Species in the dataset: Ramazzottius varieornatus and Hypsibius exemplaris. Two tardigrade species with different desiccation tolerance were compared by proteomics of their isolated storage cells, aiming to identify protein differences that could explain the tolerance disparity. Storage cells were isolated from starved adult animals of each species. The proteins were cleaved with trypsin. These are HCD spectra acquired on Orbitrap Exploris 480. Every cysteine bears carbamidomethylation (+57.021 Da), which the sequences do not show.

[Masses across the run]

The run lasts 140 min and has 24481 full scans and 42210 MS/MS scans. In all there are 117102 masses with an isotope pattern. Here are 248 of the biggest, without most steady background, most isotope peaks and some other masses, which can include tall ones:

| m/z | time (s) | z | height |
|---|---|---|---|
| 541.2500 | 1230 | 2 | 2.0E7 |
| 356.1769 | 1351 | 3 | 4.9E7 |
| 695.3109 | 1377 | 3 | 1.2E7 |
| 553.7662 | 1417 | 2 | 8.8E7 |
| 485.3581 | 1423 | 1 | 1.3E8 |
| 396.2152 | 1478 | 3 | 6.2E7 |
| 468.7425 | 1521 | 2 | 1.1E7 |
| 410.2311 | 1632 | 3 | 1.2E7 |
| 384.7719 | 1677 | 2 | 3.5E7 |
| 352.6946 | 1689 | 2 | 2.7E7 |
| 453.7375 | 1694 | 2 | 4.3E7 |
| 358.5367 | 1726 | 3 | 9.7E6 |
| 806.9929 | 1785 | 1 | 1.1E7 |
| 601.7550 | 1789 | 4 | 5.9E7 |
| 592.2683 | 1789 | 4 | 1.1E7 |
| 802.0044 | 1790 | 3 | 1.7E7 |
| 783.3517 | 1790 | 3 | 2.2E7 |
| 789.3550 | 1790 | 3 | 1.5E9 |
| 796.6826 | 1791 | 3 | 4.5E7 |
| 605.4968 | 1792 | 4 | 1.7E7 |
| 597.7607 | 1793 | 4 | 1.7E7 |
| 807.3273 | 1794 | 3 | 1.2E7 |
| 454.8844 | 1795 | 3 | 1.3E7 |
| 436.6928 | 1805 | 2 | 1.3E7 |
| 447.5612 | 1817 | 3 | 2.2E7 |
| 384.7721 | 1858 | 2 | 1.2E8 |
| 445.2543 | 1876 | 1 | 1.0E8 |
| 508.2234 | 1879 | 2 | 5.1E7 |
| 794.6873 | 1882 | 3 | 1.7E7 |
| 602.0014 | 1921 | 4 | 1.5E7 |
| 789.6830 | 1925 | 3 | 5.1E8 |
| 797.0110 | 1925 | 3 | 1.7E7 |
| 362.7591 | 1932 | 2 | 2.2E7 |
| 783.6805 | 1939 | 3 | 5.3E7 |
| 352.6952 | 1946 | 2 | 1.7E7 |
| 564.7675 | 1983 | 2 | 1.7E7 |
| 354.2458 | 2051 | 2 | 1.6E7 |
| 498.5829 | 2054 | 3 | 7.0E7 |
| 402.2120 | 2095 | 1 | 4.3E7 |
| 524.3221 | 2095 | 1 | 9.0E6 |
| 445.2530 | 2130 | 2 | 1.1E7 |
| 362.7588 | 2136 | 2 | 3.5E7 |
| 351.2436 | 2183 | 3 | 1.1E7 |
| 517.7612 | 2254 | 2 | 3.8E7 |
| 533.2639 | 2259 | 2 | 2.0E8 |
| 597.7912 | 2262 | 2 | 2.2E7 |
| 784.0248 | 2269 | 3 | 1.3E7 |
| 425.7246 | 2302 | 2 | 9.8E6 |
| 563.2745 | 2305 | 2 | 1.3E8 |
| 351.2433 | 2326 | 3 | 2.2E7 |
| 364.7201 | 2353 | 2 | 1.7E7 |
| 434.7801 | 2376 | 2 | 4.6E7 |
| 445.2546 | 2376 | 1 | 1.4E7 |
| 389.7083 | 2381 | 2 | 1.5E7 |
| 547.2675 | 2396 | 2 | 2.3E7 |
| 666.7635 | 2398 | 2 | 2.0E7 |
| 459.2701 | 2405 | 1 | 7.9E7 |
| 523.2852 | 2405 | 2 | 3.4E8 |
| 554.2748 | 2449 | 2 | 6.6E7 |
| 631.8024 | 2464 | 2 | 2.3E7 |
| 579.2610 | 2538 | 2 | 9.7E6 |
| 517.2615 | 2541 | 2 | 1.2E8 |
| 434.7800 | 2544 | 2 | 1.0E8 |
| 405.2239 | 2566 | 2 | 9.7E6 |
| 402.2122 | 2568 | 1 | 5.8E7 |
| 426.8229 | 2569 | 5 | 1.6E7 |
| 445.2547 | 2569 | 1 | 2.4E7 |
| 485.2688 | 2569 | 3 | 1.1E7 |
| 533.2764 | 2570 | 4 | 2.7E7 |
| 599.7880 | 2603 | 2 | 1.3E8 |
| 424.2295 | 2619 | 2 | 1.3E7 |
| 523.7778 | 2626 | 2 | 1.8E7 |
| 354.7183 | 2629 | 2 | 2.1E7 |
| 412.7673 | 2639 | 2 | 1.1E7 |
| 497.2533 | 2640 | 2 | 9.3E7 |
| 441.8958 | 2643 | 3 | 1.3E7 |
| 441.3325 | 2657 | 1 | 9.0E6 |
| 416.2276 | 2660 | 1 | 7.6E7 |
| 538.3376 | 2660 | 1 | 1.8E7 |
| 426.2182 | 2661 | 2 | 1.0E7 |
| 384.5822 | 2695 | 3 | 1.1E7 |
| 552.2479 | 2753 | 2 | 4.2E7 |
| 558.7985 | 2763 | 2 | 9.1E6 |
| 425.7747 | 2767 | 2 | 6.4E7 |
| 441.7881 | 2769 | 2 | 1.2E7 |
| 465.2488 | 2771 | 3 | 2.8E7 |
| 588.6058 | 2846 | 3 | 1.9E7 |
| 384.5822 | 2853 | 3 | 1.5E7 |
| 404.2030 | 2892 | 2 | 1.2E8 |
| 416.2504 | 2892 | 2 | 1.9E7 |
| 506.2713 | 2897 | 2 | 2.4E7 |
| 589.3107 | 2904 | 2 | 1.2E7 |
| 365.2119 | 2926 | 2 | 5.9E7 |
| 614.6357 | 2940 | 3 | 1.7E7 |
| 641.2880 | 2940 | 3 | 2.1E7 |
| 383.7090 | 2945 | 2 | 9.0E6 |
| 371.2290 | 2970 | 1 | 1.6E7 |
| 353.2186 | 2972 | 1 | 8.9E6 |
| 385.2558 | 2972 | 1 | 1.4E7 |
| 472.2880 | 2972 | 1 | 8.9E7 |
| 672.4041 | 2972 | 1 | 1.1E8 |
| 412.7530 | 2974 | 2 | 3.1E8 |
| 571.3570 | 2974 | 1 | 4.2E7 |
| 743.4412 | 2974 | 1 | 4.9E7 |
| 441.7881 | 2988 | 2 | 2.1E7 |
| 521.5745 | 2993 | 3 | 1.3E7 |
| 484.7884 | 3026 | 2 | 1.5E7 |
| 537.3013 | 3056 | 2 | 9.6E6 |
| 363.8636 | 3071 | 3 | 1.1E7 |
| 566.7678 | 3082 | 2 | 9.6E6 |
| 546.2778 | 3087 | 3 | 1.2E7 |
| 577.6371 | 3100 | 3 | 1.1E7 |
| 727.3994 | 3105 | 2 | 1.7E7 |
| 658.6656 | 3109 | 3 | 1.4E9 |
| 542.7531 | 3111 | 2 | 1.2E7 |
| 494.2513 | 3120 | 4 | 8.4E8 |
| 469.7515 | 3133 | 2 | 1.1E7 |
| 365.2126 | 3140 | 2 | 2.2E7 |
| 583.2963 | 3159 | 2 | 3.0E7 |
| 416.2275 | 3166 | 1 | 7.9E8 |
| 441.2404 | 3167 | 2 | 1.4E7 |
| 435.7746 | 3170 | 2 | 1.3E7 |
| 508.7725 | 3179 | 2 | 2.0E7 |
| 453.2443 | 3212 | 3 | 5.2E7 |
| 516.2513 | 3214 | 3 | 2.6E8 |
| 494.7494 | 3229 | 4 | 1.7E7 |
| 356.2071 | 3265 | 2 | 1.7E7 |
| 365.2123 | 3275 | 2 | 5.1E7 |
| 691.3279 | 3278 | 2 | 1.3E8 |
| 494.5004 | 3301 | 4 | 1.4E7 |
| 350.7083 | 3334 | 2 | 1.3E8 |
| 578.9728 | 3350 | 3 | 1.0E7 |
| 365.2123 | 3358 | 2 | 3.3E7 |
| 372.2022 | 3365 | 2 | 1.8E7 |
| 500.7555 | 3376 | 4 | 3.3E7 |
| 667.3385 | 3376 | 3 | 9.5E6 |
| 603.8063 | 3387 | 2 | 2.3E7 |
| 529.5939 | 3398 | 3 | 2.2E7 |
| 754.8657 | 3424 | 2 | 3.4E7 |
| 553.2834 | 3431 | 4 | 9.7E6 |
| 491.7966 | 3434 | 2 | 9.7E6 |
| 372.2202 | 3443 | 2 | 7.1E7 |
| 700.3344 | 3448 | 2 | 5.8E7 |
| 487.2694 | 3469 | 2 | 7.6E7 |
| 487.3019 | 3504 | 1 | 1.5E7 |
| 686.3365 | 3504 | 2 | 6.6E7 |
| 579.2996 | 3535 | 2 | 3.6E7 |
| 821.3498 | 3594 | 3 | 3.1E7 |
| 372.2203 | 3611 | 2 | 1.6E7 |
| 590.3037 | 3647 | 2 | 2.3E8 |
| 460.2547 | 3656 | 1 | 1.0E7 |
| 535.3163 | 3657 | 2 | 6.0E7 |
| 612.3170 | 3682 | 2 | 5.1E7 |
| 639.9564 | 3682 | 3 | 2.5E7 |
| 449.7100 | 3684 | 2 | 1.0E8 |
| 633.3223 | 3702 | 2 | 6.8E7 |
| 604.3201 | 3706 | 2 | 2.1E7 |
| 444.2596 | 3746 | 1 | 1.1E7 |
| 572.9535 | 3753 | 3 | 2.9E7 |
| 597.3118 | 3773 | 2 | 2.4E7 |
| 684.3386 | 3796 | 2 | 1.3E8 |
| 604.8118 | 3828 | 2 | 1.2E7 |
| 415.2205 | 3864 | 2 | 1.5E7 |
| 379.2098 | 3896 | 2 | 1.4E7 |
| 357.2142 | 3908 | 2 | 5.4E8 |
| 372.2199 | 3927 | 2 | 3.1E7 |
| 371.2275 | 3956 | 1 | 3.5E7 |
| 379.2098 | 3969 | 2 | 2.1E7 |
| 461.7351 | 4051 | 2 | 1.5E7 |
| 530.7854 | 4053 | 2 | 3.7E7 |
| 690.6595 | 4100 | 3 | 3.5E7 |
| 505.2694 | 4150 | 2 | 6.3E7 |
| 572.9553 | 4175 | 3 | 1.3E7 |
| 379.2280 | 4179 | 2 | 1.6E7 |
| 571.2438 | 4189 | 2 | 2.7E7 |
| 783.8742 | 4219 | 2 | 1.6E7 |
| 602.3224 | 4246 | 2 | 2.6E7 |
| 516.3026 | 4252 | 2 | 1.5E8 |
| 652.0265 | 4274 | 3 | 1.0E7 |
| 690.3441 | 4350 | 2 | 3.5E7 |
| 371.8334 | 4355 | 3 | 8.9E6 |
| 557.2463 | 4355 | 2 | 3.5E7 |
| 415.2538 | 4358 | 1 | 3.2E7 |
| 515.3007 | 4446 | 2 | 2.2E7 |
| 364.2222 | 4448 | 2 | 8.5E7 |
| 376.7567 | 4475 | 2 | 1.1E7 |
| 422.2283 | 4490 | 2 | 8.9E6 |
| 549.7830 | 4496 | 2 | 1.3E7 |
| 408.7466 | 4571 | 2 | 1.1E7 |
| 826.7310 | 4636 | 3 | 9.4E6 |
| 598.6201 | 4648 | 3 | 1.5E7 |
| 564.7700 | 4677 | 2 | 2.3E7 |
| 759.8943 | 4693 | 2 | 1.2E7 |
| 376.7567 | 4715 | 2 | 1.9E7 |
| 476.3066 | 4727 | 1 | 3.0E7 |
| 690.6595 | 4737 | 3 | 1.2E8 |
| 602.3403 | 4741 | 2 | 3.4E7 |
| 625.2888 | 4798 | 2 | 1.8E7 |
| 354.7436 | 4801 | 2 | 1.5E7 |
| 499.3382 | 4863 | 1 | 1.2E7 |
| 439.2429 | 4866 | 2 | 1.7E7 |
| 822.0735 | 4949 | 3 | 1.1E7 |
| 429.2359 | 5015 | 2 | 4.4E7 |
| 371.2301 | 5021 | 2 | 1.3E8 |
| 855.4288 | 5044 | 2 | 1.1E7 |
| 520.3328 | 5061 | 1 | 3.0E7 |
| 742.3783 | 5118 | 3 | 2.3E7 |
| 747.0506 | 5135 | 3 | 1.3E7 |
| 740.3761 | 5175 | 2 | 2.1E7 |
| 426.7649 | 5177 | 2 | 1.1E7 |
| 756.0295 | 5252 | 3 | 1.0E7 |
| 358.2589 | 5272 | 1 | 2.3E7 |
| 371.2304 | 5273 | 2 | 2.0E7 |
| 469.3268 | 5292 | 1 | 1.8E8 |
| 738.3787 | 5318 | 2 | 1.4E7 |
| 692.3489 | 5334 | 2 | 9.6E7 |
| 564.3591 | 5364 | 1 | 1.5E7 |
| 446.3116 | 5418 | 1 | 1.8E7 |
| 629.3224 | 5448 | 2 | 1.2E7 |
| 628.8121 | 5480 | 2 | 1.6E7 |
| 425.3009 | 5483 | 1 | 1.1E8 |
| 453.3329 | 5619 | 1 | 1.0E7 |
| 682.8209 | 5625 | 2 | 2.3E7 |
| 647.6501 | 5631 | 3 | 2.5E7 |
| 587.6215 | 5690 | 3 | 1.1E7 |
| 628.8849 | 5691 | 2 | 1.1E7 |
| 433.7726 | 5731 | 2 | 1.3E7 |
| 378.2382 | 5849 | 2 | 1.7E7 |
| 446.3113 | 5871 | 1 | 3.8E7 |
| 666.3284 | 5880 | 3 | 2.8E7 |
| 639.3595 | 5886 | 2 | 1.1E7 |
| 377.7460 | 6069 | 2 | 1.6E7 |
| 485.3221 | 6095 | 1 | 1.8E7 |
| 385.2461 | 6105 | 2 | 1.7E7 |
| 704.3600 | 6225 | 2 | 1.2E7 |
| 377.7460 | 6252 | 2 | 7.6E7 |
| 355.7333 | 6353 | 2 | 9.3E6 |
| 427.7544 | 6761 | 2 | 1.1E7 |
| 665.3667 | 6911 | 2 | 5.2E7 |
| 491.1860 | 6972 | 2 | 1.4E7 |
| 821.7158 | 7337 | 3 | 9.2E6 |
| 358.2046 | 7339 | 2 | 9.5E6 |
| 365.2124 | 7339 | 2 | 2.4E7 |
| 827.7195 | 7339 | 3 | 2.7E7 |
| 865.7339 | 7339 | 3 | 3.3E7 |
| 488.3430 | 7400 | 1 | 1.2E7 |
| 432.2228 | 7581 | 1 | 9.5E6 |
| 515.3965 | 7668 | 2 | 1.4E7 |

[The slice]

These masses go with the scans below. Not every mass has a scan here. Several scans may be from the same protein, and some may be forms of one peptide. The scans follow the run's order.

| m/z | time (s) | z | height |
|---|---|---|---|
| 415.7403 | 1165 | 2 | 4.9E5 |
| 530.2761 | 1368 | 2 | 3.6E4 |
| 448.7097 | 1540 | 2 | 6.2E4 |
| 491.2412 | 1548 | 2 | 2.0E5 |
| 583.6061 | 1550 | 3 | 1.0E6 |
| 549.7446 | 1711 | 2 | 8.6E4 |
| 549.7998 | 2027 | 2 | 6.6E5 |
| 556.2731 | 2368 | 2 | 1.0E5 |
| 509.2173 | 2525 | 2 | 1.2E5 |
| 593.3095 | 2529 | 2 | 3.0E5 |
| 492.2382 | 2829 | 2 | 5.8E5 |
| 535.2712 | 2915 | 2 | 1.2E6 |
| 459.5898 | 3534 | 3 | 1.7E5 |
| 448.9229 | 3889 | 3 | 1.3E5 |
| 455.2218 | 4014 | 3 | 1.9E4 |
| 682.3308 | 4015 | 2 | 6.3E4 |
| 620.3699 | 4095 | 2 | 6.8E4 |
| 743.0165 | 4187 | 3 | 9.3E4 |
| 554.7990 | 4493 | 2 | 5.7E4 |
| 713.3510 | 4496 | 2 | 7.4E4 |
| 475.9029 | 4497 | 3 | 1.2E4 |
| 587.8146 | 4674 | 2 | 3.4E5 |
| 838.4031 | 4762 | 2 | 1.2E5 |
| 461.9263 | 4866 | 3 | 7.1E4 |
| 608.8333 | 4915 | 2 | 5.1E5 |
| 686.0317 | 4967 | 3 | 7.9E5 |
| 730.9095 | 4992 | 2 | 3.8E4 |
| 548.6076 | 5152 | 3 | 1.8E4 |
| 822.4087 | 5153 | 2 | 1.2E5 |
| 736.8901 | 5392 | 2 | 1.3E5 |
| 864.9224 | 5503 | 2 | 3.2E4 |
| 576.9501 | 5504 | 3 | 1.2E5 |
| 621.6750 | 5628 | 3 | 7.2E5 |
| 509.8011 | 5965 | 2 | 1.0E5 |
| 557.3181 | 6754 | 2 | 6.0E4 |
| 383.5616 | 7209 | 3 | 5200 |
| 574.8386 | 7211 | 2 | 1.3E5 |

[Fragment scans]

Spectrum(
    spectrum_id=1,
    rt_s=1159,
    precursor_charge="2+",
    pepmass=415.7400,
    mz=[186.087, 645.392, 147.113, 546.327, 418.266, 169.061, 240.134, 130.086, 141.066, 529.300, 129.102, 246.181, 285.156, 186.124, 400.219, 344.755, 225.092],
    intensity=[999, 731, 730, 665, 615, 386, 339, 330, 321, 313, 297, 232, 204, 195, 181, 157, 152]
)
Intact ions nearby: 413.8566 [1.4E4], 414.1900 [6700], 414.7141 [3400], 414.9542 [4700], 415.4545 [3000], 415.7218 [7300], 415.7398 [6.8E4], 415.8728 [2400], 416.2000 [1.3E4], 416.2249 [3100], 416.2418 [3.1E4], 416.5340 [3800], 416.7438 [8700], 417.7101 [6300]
Likeliest peptide: ANVQTAVK [good, 95%]
Peaks accounted for:
y1-H2O: 129.102
y1-NH3: 130.086
y1: 147.113
b2-NH3: 169.061
b2: 186.087
y2: 246.181
b3: 285.156
int. VQTA: 400.219
y4: 418.266
y5-NH3: 529.300
y5: 546.327
y6: 645.392

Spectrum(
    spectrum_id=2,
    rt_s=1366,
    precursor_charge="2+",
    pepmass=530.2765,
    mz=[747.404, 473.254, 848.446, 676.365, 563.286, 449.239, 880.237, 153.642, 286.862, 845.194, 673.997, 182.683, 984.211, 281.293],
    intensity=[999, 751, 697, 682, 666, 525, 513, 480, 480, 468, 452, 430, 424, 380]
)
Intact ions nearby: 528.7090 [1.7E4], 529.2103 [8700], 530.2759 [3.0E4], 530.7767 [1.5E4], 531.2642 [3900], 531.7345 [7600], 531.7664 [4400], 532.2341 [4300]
Likeliest peptide: NPTALNGSSAK [firm, 99%]
Peaks accounted for:
y5: 449.239
y10^2+: 473.254
y6: 563.286
y7: 676.365
y8: 747.404
y9: 848.446

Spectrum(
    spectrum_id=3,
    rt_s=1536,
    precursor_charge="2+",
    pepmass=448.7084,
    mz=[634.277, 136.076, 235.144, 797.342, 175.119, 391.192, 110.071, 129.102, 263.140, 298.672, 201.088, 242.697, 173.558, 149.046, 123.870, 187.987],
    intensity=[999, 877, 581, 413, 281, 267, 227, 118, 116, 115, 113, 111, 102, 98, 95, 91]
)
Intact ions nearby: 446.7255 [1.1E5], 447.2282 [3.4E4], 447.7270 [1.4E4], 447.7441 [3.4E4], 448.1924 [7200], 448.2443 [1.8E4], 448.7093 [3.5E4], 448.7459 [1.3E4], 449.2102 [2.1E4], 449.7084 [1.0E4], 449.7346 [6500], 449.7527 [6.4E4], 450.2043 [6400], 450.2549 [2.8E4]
Likeliest peptide: VYGADTDR [good, 85%]; or anything else [speculative, 15%]
Peaks accounted for:
Imm-Y: 136.076
y1: 175.119
a2: 235.144
b2: 263.140
b4: 391.192
y6: 634.277
y7: 797.342

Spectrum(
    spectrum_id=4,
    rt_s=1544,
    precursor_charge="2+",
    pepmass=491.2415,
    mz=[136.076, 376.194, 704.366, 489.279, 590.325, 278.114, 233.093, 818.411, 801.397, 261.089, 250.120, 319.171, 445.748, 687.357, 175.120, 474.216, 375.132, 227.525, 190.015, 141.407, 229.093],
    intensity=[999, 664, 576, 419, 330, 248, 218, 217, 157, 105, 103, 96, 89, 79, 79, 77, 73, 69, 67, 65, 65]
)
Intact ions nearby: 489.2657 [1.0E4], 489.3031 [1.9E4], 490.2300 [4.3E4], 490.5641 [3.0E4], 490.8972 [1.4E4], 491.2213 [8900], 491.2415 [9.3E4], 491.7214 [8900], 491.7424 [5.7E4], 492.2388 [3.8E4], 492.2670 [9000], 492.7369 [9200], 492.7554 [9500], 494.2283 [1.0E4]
Likeliest peptide: YNNTIGGSR [firm, 99%]
Peaks accounted for:
Imm-Y: 136.076
y1: 175.120
int. NN: 229.093
a2: 250.120
b2-NH3: 261.089
b2: 278.114
y3: 319.171
b3-NH3: 375.132
y4: 376.194
y5: 489.279
y6: 590.325
y7: 704.366
y8: 818.411

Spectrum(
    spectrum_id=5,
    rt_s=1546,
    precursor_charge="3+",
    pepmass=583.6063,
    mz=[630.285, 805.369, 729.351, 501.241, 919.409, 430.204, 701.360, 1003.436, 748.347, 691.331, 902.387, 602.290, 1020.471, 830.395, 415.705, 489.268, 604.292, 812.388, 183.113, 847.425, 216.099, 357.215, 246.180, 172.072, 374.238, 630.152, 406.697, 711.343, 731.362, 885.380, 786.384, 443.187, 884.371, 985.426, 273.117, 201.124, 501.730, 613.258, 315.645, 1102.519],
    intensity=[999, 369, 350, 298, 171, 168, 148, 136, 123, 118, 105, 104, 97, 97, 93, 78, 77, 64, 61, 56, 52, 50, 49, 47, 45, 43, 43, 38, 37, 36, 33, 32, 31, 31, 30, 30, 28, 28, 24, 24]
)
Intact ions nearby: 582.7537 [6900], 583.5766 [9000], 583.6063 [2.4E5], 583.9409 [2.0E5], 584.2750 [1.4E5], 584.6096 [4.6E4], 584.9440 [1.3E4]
Likeliest peptide: RSADAEVTNGGSDDQVK [firm, 99%]
Peaks accounted for:
int. NG: 172.072
int. VT-H2O: 183.113
int. VT: 201.124
int. TN: 216.099
y2: 246.180
int. TNG: 273.117
b6^2+: 315.645
y3-NH3: 357.215
y3: 374.238
b8-H2O^2+: 406.697
b8^2+: 415.705
b4: 430.204
y4: 489.268
b5: 501.241
y10-H2O^2+: 501.730
a6: 602.290
y5: 604.292
b6-NH3: 613.258
b6: 630.285
y6: 691.331
a7: 701.360
b7-H2O: 711.343
b7: 729.351
y7: 748.347
y8: 805.369
b8-H2O: 812.388
b8: 830.395
y9-NH3: 902.387
y9: 919.409
y10-NH3: 1003.436
y10: 1020.471

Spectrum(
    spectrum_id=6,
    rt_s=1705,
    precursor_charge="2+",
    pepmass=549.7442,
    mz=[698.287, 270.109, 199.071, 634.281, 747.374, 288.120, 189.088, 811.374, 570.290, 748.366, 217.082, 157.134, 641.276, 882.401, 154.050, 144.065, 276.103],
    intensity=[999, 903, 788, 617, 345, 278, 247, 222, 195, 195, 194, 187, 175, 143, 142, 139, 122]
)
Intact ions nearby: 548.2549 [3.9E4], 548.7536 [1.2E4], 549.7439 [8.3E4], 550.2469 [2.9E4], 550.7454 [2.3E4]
Likeliest peptide: DTALGAM(ox)M(ox)EK [fair, 80%]; or anything else [speculative, 20%]
Peaks accounted for:
a2: 189.088
b2-H2O: 199.071
b2: 217.082
b3-H2O: 270.109
int. GAM(ox): 276.103
b3: 288.120
y6: 698.287
y7-CH4SO: 747.374
y7: 811.374
y8: 882.401

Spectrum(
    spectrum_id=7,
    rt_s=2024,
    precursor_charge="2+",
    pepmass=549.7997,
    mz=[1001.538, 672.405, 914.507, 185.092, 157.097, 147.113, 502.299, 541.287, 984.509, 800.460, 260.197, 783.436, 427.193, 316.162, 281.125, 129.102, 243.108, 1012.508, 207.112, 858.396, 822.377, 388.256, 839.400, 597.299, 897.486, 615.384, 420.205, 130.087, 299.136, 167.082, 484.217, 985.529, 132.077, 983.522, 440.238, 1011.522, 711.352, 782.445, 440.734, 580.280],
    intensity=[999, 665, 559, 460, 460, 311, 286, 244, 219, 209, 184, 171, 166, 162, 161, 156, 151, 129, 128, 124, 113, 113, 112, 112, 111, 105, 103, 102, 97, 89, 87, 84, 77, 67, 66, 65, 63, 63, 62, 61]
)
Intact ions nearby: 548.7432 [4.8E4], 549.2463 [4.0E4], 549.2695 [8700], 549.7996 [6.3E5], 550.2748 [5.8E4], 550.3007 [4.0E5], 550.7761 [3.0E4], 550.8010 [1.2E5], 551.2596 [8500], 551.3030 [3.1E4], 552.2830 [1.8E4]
Likeliest peptide: PSNQGINQLK [firm, 99%]
Peaks accounted for:
y1-H2O: 129.102
y1-NH3: 130.087
y1: 147.113
a2: 157.097
b2-H2O: 167.082
b2: 185.092
int. NQ: 243.108
y2: 260.197
b3-H2O: 281.125
b3: 299.136
y3: 388.256
b4: 427.193
b5: 484.217
y4: 502.299
prec-NH3^2+: 541.287
b6: 597.299
y5: 615.384
y6: 672.405
y7-NH3: 783.436
y7: 800.460
b8-NH3: 822.377
b8: 839.400
y8-NH3: 897.486
y8: 914.507
y9-H2O: 983.522
y9-NH3: 984.509
y9: 1001.538

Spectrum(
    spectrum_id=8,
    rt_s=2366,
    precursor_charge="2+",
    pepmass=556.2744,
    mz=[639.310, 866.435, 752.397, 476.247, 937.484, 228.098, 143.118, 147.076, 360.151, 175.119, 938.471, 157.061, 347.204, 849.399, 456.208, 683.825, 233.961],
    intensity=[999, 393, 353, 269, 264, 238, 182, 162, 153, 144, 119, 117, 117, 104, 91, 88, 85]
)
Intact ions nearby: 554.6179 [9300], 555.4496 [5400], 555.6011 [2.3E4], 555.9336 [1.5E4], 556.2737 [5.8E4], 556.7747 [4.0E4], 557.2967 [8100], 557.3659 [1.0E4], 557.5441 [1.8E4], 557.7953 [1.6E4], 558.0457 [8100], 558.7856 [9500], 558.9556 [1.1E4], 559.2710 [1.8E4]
Likeliest peptide: SSANIYEATR [firm, 99%]
Peaks accounted for:
a2: 147.076
b2-H2O: 157.061
y1: 175.119
b3-H2O: 228.098
y3: 347.204
b4: 360.151
b5-NH3: 456.208
y4: 476.247
y5: 639.310
y6: 752.397
y7: 866.435
y8: 937.484

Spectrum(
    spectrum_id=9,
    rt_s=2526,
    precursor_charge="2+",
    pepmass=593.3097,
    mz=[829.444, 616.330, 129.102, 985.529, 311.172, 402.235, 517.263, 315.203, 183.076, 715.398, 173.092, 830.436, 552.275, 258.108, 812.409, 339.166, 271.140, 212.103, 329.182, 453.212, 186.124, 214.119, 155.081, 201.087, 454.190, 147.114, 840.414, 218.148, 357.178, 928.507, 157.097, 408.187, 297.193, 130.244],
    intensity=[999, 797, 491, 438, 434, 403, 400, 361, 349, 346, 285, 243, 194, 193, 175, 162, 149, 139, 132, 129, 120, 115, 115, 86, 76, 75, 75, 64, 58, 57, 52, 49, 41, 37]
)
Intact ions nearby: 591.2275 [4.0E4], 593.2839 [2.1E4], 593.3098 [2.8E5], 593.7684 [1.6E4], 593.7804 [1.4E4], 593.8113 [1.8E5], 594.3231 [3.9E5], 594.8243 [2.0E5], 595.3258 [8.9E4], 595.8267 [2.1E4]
Likeliest peptide: EAGVNVVDSPAK [firm, 99%]
Peaks accounted for:
y1-H2O: 129.102
y1: 147.114
int. GV: 157.097
a2: 173.092
b2-H2O: 183.076
int. VN-CO: 186.124
b2: 201.087
int. VN: 214.119
y2: 218.148
b3: 258.108
int. GVN: 271.140
y3-H2O: 297.193
y3: 315.203
a4: 329.182
b4-H2O: 339.166
b4: 357.178
y4: 402.235
b5-H2O: 453.212
b5-NH3: 454.190
y5: 517.263
b6-H2O: 552.275
y6: 616.330
y7: 715.398
y8-NH3: 812.409
y8: 829.444
y9: 928.507
y10: 985.529

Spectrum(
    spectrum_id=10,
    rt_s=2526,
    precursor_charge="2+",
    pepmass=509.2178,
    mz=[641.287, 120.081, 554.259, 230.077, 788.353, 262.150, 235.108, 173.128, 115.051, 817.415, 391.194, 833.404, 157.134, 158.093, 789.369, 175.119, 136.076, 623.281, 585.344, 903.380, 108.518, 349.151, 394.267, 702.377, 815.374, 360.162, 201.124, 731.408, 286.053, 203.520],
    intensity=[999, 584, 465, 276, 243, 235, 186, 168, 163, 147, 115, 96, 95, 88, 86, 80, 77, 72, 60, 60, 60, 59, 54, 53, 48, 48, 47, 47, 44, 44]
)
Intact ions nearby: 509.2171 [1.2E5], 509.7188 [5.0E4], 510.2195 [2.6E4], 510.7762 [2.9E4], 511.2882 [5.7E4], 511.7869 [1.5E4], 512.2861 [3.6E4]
Likeliest peptide: GGDFSYESR [firm, 99%]
Peaks accounted for:
b2: 115.051
Imm-F: 120.081
Imm-Y: 136.076
y1-NH3: 158.093
y1: 175.119
b3: 230.077
int. FS: 235.108
y2: 262.150
y3: 391.194
y4: 554.259
y5-H2O: 623.281
y5: 641.287
y6: 788.353
y7: 903.380

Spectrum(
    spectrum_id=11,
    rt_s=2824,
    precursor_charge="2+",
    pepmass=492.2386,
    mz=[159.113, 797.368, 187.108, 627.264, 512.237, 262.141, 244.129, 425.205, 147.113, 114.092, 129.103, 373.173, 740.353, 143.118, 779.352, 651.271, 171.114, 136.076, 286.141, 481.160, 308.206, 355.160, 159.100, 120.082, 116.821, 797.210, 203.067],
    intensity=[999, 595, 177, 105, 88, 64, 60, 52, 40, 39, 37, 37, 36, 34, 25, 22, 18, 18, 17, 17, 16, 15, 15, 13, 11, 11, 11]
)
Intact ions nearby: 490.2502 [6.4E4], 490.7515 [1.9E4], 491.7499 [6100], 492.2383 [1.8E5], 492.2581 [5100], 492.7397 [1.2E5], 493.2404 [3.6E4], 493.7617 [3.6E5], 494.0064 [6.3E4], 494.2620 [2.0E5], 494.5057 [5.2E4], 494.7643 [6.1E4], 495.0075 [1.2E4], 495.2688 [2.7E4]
Likeliest peptide: SVGLDSYDK [firm, 99%]
Peaks accounted for:
y1-H2O: 129.103
Imm-Y: 136.076
int. GL-CO: 143.118
y1: 147.113
a2: 159.113
int. GL: 171.114
b2: 187.108
int. DS: 203.067
b3: 244.129
y2: 262.141
int. GLD: 286.141
int. GLDS: 373.173
y3: 425.205
int. DSYD: 481.160
y4: 512.237
y5: 627.264
y6: 740.353
y7-H2O: 779.352
y7: 797.368

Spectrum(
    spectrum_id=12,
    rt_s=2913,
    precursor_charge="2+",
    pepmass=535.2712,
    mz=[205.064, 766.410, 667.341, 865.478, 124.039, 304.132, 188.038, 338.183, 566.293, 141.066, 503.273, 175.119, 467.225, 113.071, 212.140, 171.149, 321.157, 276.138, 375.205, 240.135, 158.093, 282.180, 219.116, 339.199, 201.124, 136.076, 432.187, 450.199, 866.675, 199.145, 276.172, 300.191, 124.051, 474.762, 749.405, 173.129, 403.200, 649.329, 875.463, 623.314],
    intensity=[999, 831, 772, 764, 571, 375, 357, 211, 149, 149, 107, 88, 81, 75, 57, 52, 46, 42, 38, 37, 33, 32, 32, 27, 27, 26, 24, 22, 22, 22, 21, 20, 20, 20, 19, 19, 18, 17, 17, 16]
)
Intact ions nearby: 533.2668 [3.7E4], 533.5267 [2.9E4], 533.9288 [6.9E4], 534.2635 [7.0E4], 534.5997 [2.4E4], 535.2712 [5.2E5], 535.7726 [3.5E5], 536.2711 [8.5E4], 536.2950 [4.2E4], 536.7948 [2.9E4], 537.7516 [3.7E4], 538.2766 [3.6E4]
Likeliest peptide: GM(ox)VVTVEYR [firm, 99%]
Peaks accounted for:
Imm-Y: 136.076
b2-CH4SO: 141.066
y1-NH3: 158.093
int. VV-CO: 171.149
int. VT-CO: 173.129
y1: 175.119
int. VV: 199.145
int. VT: 201.124
b2: 205.064
b3-CH4SO: 240.135
a3: 276.138
int. VVT-H2O: 282.180
int. VVT: 300.191
b3: 304.132
y2-NH3: 321.157
y2: 338.183
a4: 375.205
b4: 403.200
y3-NH3: 450.199
y3: 467.225
prec-CH4SO^2+: 503.273
y4: 566.293
y5-H2O: 649.329
y5: 667.341
y6: 766.410
y7: 865.478

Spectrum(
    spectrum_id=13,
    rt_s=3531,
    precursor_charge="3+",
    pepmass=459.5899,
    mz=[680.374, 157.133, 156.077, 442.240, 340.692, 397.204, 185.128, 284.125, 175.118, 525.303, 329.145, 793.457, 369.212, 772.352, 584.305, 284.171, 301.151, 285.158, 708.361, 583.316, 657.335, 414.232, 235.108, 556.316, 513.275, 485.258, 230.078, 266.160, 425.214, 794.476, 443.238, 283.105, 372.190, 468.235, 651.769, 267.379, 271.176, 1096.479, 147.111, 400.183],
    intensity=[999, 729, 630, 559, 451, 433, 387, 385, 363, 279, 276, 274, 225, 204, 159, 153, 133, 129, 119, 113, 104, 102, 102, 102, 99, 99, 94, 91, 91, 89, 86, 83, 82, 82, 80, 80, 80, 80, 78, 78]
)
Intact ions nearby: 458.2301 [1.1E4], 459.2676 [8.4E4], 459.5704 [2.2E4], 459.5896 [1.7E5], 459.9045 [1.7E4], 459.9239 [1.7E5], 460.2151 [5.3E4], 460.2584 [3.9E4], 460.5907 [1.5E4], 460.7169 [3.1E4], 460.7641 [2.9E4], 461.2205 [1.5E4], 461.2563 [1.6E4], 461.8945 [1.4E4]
Likeliest peptide: unknown

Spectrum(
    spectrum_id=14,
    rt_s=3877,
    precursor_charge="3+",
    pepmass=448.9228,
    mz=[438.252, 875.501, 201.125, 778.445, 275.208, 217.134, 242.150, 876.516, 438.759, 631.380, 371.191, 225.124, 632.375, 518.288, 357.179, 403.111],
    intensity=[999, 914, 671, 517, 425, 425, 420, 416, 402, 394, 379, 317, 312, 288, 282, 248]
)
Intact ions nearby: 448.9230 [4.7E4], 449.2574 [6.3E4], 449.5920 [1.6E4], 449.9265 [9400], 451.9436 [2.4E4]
Likeliest peptide: LQEVPFLQDKK [firm, 99%]
Peaks accounted for:
b2-NH3: 225.124
b2: 242.150
y2: 275.208
int. QEV: 357.179
b3: 371.191
y7^2+: 438.252
y4: 518.288
y5: 631.380
y6: 778.445
y7: 875.501

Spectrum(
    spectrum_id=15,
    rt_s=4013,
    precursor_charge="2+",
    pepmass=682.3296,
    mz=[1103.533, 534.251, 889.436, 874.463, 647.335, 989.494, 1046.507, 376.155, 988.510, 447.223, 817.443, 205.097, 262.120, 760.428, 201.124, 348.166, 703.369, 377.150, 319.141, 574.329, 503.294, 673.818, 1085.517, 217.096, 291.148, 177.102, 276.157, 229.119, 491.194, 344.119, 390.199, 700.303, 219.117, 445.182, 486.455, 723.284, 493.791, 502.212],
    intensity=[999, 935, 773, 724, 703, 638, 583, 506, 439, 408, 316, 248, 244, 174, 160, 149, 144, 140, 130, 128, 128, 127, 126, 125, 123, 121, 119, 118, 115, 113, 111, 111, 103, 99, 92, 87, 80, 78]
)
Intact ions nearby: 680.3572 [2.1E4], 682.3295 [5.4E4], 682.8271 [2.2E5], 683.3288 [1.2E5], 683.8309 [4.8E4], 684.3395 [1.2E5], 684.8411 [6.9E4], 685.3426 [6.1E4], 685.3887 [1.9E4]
Likeliest peptide: DLM(ox)VGEEASQLR [firm, 99%]
Peaks accounted for:
a2: 201.124
b2: 229.119
b3: 376.155
y4: 503.294
y5: 574.329
prec-NH3^2+: 673.818
y6: 703.369
y8: 889.436
y9: 988.510

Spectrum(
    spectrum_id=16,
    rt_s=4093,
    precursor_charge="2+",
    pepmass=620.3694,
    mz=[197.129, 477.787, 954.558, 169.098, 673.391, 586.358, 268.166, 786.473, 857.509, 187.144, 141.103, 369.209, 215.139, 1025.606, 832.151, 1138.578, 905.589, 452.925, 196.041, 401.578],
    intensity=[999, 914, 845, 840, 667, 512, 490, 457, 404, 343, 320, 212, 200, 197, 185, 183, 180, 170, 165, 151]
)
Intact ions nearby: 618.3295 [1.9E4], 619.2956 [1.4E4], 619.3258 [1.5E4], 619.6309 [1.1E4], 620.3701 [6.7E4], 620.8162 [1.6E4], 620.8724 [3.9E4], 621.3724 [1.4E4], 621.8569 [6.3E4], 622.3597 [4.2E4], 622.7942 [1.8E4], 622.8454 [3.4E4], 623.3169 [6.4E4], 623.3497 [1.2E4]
Likeliest peptide: LTAPAISPALASK [firm, 99%]
Peaks accounted for:
int. AP-CO: 141.103
int. AP: 169.098
a2: 187.144
b2-H2O: 197.129
b2: 215.139
b3-H2O: 268.166
y10^2+: 477.787
y6: 586.358
y7: 673.391
y8: 786.473
y9: 857.509
y10: 954.558
y11: 1025.606

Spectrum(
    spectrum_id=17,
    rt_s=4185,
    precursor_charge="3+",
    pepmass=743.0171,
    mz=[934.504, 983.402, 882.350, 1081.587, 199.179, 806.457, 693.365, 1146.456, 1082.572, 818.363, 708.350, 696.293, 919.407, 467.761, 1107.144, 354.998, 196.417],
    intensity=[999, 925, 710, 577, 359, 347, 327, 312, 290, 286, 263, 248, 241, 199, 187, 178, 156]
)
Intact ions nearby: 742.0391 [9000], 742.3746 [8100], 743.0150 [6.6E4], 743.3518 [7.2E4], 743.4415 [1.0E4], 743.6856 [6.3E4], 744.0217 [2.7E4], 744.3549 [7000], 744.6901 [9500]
Likeliest peptide: ILGSHANLQFYTGESM(ox)DAEK [good, 90%]
Peaks accounted for:
a2: 199.179
b9^2+: 467.761
b7: 693.365
y6: 696.293
b8: 806.457
y8: 882.350
y9-CH4SO: 919.407
b9: 934.504
y9: 983.402
b10: 1081.587
y10: 1146.456

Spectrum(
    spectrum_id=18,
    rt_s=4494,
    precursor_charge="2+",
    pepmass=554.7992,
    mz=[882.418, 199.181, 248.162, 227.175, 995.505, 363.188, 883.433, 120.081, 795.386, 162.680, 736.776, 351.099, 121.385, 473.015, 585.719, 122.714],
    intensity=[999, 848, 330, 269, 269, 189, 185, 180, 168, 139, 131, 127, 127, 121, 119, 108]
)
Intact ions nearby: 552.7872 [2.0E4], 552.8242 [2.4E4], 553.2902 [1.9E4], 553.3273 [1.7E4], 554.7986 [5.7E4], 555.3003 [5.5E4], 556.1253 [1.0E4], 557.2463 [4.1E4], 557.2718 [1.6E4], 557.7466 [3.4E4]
Likeliest peptide: ILSFDAVDTK [good, 95%]
Peaks accounted for:
Imm-F: 120.081
a2: 199.181
b2: 227.175
y2: 248.162
y3: 363.188
y7: 795.386
y8: 882.418
y9: 995.505

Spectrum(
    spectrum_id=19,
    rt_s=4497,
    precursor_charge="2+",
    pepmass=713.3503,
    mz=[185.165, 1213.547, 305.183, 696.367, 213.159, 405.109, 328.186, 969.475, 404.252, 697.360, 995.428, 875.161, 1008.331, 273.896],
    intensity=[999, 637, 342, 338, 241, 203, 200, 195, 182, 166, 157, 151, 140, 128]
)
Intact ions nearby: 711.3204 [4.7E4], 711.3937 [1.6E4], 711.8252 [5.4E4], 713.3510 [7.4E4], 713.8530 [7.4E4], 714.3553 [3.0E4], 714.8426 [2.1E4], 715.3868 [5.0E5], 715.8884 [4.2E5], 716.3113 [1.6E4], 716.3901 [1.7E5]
Likeliest peptide: LVDECIYEVTGK [firm, 99%]
Peaks accounted for:
a2: 185.165
b2: 213.159
y3: 305.183
b3: 328.186
y4: 404.252
int. DEC: 405.109
y6: 696.367
y8: 969.475
y10: 1213.547

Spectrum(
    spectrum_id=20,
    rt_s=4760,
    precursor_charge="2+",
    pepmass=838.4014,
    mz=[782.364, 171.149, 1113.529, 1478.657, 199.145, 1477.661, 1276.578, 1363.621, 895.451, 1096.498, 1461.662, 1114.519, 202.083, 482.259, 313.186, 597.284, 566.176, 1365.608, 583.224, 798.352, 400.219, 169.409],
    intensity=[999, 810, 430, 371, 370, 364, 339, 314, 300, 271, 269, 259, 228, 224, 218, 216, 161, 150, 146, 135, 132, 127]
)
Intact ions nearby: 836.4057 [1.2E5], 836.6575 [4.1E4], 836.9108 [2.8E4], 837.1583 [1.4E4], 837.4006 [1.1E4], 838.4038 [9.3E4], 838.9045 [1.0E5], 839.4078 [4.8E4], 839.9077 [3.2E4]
Likeliest peptide: VVNSYW(diox)IGQDSTFK [good, 90%]
Peaks accounted for:
a2: 171.149
b2: 199.145
int. NS: 202.083
b3: 313.186
b4: 400.219
y4: 482.259
y5: 597.284
y7: 782.364
y8: 895.451
y9-NH3: 1096.498
y9: 1113.529
y10: 1276.578
y11: 1363.621
b12-NH3: 1365.608
y12: 1477.661
y12 M+1: 1478.657

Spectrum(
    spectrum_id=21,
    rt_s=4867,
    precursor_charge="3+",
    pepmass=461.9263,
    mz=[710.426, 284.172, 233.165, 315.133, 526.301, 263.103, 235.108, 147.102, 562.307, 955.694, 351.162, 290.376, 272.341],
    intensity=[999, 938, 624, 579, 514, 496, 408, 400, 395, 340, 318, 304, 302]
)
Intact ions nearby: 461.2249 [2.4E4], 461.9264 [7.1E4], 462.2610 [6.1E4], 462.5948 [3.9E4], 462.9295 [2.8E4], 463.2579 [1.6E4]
Likeliest peptide: IFDAQVAILEHK [good, 90%]
Peaks accounted for:
a2: 233.165
int. FD-CO: 235.108
int. FD: 263.103
y2: 284.172
int. DAQ: 315.133
y4: 526.301
y10^2+: 562.307
y6: 710.426

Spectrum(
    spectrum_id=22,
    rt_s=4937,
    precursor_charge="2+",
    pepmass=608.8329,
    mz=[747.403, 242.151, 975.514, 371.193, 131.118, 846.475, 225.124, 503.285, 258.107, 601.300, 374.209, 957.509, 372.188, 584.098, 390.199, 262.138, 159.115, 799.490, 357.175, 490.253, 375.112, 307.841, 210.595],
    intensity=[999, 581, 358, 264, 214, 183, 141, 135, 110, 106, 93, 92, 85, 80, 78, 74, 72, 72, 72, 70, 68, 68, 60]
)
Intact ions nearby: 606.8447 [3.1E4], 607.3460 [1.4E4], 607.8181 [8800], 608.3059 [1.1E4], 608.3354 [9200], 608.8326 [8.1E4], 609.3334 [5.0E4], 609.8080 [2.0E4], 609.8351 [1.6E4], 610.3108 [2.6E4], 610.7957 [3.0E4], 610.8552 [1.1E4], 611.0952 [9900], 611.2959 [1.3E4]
Relative to scan 14, the neutral mass is about 128.10 Da lighter. Shared peaks include scan 14's b2 and b3. Shifted by that mass, divided by the ion's charge: that scan's y4 to 390.199 (y3 here), y5 to 503.285 (y4 here), y7 to 747.403 (y6 here), y7^2+ to 374.209 (y6^2+ here).
Likeliest peptide: LQEVPFLQDK [firm, 99%]
Peaks accounted for:
b2-NH3: 225.124
b2: 242.151
int. QE: 258.107
y2: 262.138
int. QEV: 357.175
b3: 371.193
y3-H2O: 372.188
y6^2+: 374.209
y3: 390.199
y4: 503.285
int. PFLQD: 601.300
y6: 747.403
y7: 846.475
y8-H2O: 957.509
y8: 975.514

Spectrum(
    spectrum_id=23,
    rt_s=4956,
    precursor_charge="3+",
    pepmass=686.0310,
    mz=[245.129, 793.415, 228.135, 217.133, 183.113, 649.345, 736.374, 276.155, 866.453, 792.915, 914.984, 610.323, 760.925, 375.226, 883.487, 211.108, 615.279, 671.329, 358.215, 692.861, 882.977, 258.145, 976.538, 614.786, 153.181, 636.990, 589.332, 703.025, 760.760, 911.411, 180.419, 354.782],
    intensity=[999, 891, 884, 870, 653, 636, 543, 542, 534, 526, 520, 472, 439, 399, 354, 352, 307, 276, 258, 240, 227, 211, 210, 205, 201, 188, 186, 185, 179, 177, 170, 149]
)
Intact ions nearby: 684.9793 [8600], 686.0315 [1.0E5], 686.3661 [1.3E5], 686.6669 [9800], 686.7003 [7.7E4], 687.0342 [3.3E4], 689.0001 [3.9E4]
Likeliest peptide: INPFLSSPSHM(ox)EVILVEK [firm, 99%]
Peaks accounted for:
b2-NH3: 211.108
int. PF-CO: 217.133
b2: 228.135
int. PF: 245.129
y2-H2O: 258.145
y2: 276.155
int. PFL: 358.215
y3: 375.226
y16^3+: 610.323
y11^2+: 649.345
y12^2+: 692.861
y13^2+: 736.374
y14-CH4SO^2+: 760.925
y14^2+: 792.915
y14^2+ M+1: 793.415
y15^2+: 866.453
y16-CH4SO^2+: 882.977
y16^2+: 914.984
y8: 976.538

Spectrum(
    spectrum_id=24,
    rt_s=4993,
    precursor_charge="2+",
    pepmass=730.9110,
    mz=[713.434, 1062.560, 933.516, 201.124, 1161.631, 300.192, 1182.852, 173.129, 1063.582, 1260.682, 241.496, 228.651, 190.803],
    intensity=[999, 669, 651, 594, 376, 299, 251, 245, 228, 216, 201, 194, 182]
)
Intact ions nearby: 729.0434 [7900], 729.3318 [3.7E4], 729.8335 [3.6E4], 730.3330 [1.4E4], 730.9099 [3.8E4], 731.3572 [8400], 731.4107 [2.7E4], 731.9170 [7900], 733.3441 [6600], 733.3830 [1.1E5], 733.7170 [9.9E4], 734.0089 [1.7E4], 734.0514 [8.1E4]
Likeliest peptide: SLVVEGYPVSGVVR [good, 90%]
Peaks accounted for:
a2: 173.129
b2: 201.124
b3: 300.192
y7: 713.434
y9: 933.516
y10: 1062.560
y11: 1161.631

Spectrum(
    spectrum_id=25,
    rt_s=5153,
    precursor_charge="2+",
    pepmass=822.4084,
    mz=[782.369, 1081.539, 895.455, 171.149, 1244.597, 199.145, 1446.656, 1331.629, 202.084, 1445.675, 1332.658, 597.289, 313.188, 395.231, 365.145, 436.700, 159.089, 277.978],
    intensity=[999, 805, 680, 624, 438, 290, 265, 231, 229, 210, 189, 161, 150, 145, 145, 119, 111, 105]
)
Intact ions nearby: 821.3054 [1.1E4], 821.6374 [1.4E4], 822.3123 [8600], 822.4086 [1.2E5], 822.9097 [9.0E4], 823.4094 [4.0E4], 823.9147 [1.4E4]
Compared with scan 20, the neutral mass is about 31.99 Da lighter. The peaks in common include scan 20's b2, b3, y5, y7 and y8. Moved by the same mass: scan 20's y9 to 1081.539, y10 to 1244.597, y11 to 1331.629, y12 to 1445.675.
Likeliest peptide: VVNSYWIGQDSTFK [firm, 99%]
Peaks accounted for:
Imm-W: 159.089
a2: 171.149
b2: 199.145
int. NS: 202.084
b3: 313.188
int. NSY: 365.145
y3: 395.231
y5: 597.289
y7: 782.369
y8: 895.455
y9: 1081.539
y10: 1244.597
y11: 1331.629
y12: 1445.675

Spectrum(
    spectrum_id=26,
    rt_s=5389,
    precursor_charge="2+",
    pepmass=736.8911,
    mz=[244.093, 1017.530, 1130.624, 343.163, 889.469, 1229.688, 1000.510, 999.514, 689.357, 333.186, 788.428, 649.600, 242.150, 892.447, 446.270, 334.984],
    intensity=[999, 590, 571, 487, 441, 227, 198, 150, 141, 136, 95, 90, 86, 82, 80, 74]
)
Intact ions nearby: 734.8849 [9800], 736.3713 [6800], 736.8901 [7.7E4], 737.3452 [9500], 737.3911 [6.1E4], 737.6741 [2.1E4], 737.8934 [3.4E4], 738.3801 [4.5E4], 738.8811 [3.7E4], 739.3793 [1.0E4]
Likeliest peptide: DQVLQTVNELASR [firm, 99%]
Peaks accounted for:
int. LQ: 242.150
b2: 244.093
y3: 333.186
b3: 343.163
y4: 446.270
y6: 689.357
y7: 788.428
y8: 889.469
y9-H2O: 999.514
y9-NH3: 1000.510
y9: 1017.530
y10: 1130.624
y11: 1229.688

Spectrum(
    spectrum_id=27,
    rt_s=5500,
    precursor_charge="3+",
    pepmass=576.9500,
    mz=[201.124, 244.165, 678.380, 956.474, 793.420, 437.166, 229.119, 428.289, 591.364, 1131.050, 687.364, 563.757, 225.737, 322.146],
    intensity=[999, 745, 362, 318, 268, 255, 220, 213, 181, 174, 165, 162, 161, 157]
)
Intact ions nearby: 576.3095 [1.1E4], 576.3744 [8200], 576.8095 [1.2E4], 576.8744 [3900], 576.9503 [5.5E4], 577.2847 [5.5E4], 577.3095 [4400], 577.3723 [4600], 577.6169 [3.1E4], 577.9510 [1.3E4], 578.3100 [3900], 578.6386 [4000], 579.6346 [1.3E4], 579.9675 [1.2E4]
Likeliest peptide: DITEQSVYDSYALPK [good, 90%]
Peaks accounted for:
a2: 201.124
b2: 229.119
y2: 244.165
y4: 428.289
int. DSYA: 437.166
y6: 678.380
y7: 793.420
y8: 956.474

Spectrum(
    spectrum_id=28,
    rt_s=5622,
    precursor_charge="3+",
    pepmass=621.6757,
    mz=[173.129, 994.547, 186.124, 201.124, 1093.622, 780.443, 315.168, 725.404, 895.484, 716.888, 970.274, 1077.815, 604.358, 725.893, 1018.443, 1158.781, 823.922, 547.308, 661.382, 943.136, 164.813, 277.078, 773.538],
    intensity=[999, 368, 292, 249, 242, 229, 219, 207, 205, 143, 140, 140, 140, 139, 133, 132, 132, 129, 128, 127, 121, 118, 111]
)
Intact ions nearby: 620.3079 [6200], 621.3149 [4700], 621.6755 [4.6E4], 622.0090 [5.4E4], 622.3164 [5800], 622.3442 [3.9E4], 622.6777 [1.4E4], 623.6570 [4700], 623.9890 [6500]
Likeliest peptide: SLNVENLVVDHIQINR [good, 90%]
Peaks accounted for:
a2: 173.129
b2: 201.124
b3: 315.168
y9^2+: 547.308
y12-NH3^2+: 716.888
y12^2+: 725.404
y6: 780.443
y7: 895.484
y8: 994.547
y9: 1093.622

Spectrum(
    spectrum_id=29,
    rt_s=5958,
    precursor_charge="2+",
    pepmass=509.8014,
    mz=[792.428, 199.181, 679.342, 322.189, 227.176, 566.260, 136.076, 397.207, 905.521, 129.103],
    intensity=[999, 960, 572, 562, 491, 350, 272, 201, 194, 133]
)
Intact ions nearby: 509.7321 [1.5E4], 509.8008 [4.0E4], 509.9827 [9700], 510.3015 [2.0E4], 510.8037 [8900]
Likeliest peptide: LLLIEDFR [firm, 99%]
Peaks accounted for:
a2: 199.181
b2: 227.176
y2: 322.189
y4: 566.260
y5: 679.342
y6: 792.428
y7: 905.521

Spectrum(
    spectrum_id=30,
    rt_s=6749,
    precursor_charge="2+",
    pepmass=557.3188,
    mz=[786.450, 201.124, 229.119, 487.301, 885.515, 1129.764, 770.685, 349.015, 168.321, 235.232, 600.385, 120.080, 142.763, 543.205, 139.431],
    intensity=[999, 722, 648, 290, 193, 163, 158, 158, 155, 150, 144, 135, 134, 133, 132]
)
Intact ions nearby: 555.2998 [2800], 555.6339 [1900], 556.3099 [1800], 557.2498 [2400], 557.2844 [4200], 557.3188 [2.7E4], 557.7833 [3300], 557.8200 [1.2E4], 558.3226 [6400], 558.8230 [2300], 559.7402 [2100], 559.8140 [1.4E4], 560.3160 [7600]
Likeliest peptide: DLVGELAAAVR [good, 90%]
Peaks accounted for:
a2: 201.124
b2: 229.119
y5: 487.301
y6: 600.385
y8: 786.450
y9: 885.515

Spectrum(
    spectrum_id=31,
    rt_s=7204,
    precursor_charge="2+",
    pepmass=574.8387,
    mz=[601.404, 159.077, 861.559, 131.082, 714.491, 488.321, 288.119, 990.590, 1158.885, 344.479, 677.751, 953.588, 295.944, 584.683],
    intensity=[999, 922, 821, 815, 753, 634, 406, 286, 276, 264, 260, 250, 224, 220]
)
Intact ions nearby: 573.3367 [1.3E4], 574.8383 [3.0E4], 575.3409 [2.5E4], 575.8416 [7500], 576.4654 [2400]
Likeliest peptide: SAEFLLSLLR [firm, 99%]
Peaks accounted for:
a2: 131.082
b2: 159.077
b3: 288.119
y4: 488.321
y5: 601.404
y6: 714.491
y7: 861.559

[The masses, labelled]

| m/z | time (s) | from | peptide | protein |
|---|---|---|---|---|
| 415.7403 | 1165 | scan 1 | ANVQTAVK | Translationally-controlled tumor protein homolog (A0A1W0X7T9) |
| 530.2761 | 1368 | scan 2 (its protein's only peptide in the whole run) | NPTALNGSSAK | Glutathione S-transferase C-terminal domain-containing protein (A0A9X6NGR6) (rests on one peptide) |
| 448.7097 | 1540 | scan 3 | VYGADTDR | ethanolamine kinase (A0A9X6NEQ9) |
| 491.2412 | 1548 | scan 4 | YNNTIGGSR | Ribosomal protein L15 (A0A1W0WBV3) |
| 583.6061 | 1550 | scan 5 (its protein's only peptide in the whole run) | RSADAEVTNGGSDDQVK | Uncharacterized protein (A0A1W0X4E9) (rests on one peptide) |
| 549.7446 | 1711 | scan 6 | DTALGAM(ox)M(ox)EK (uncertain) | SXP/RAL-2 family protein Ani s 5-like cation-binding domain-containing protein (A0A9X6N9N1), if the peptide is right |
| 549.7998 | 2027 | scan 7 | PSNQGINQLK | Ribosomal protein L15 (A0A1W0WBV3) |
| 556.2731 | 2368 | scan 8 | SSANIYEATR | Succinate--CoA ligase [ADP/GDP-forming] subunit alpha, mitochondrial (A0A1W0WA80) |
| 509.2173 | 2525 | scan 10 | GGDFSYESR | Uncharacterized protein (A0A1W0XD47) |
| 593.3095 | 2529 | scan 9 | EAGVNVVDSPAK | Succinate--CoA ligase [ADP/GDP-forming] subunit alpha, mitochondrial (A0A1W0WA80) |
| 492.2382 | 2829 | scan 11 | SVGLDSYDK | Uncharacterized protein (A0A1W0XD47) |
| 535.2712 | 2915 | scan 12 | GM(ox)VVTVEYR | Translationally-controlled tumor protein homolog (A0A1W0X7T9) |
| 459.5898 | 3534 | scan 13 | not assigned | - |
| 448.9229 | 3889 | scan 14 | LQEVPFLQDKK | Translationally-controlled tumor protein homolog (A0A1W0X7T9) |
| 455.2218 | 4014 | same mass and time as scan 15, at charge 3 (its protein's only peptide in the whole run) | DLM(ox)VGEEASQLR | Uncharacterized protein (A0A1D1UCT3) (rests on one peptide) |
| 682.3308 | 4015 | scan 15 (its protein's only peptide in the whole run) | DLM(ox)VGEEASQLR | Uncharacterized protein (A0A1D1UCT3) (rests on one peptide) |
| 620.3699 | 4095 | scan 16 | LTAPAISPALASK | SXP/RAL-2 family protein Ani s 5-like cation-binding domain-containing protein (A0A9X6N9N1) |
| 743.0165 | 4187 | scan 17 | ILGSHANLQFYTGESM(ox)DAEK | Translationally-controlled tumor protein homolog (A0A1W0X7T9) |
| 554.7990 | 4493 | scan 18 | ILSFDAVDTK | Nodal modulator 3 (A0A1W0WL08) |
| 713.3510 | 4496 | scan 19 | LVDECIYEVTGK | Translationally-controlled tumor protein homolog (A0A1W0X7T9) |
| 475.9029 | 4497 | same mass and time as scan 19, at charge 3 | LVDECIYEVTGK | Translationally-controlled tumor protein homolog (A0A1W0X7T9) |
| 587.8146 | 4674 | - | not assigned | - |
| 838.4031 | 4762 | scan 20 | VVNSYW(diox)IGQDSTFK | Ribosomal protein L15 (A0A1W0WBV3) |
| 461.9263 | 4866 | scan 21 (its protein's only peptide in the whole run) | IFDAQVAILEHK | Eukaryotic peptide chain release factor GTP-binding subunit ERF3A (A0A1W0WM53) (rests on one peptide) |
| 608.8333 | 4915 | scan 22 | LQEVPFLQDK | Translationally-controlled tumor protein homolog (A0A1W0X7T9) |
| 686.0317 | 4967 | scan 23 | INPFLSSPSHM(ox)EVILVEK | Large ribosomal subunit protein uL22 (A0A1W0WE33) |
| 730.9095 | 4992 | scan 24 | SLVVEGYPVSGVVR | Nodal modulator 3 (A0A1W0WL08) |
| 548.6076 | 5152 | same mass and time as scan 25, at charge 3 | VVNSYWIGQDSTFK | Ribosomal protein L15 (A0A1W0WBV3) |
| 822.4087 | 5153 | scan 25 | VVNSYWIGQDSTFK | Ribosomal protein L15 (A0A1W0WBV3) |
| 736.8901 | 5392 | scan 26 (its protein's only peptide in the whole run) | DQVLQTVNELASR | NADH dehydrogenase [ubiquinone] 1 alpha subcomplex subunit 2 (A0A1W0XB58) (rests on one peptide) |
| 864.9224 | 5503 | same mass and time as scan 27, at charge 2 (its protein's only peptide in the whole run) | DITEQSVYDSYALPK | 40S ribosomal protein S26 (A0A9X6NNI9) (rests on one peptide) |
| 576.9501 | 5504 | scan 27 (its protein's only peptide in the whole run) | DITEQSVYDSYALPK | 40S ribosomal protein S26 (A0A9X6NNI9) (rests on one peptide) |
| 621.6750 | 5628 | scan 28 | SLNVENLVVDHIQINR | Large ribosomal subunit protein uL22 (A0A1W0WE33) |
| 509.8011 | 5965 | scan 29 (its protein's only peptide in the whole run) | LLLIEDFR | Beta-hexosaminidase (A0A1W0WM60) (rests on one peptide) |
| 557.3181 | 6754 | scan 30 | DLVGELAAAVR | Putative alpha-L-fucosidase (A0A1W0WMN9) |
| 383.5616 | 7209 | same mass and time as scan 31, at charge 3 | SAEFLLSLLR | Large ribosomal subunit protein uL22 (A0A1W0WE33) |
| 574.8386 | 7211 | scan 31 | SAEFLLSLLR | Large ribosomal subunit protein uL22 (A0A1W0WE33) |

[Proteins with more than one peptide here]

- Scans 1, 12, 14, 17, 19 and 22: 6 peptides of Translationally-controlled tumor protein homolog (BV898_02768, A0A1W0X7T9). These scans cover residues 22-33, 75-85, 115-122 and 124-152 of its 174 residues.
- Scans 4, 7, 20 and 25: 3 peptides of Ribosomal protein L15 (BV898_13131, A0A1W0WBV3). These scans cover residues 122-131, 153-166 and 218-226 of its 242 residues.
- Scans 8 and 9: 2 peptides of Succinate--CoA ligase [ADP/GDP-forming] subunit alpha, mitochondrial (BV898_13637, A0A1W0WA80). These scans cover residues 23-32 and 305-316 of its 331 residues.
- Scans 10 and 11: 2 peptides of Uncharacterized protein (BV898_01078, A0A1W0XD47). These scans cover residues 50-58 and 293-301 of its 307 residues.
- Scans 18 and 24: 2 peptides of Nodal modulator 3 (BV898_09944, A0A1W0WL08). These scans cover residues 210-223 and 421-430 of its 554 residues.
- Scans 23, 28 and 31: 3 peptides of Large ribosomal subunit protein uL22 (BV898_12316, A0A1W0WE33). These scans cover residues 87-96, 106-121 and 136-153 of its 187 residues.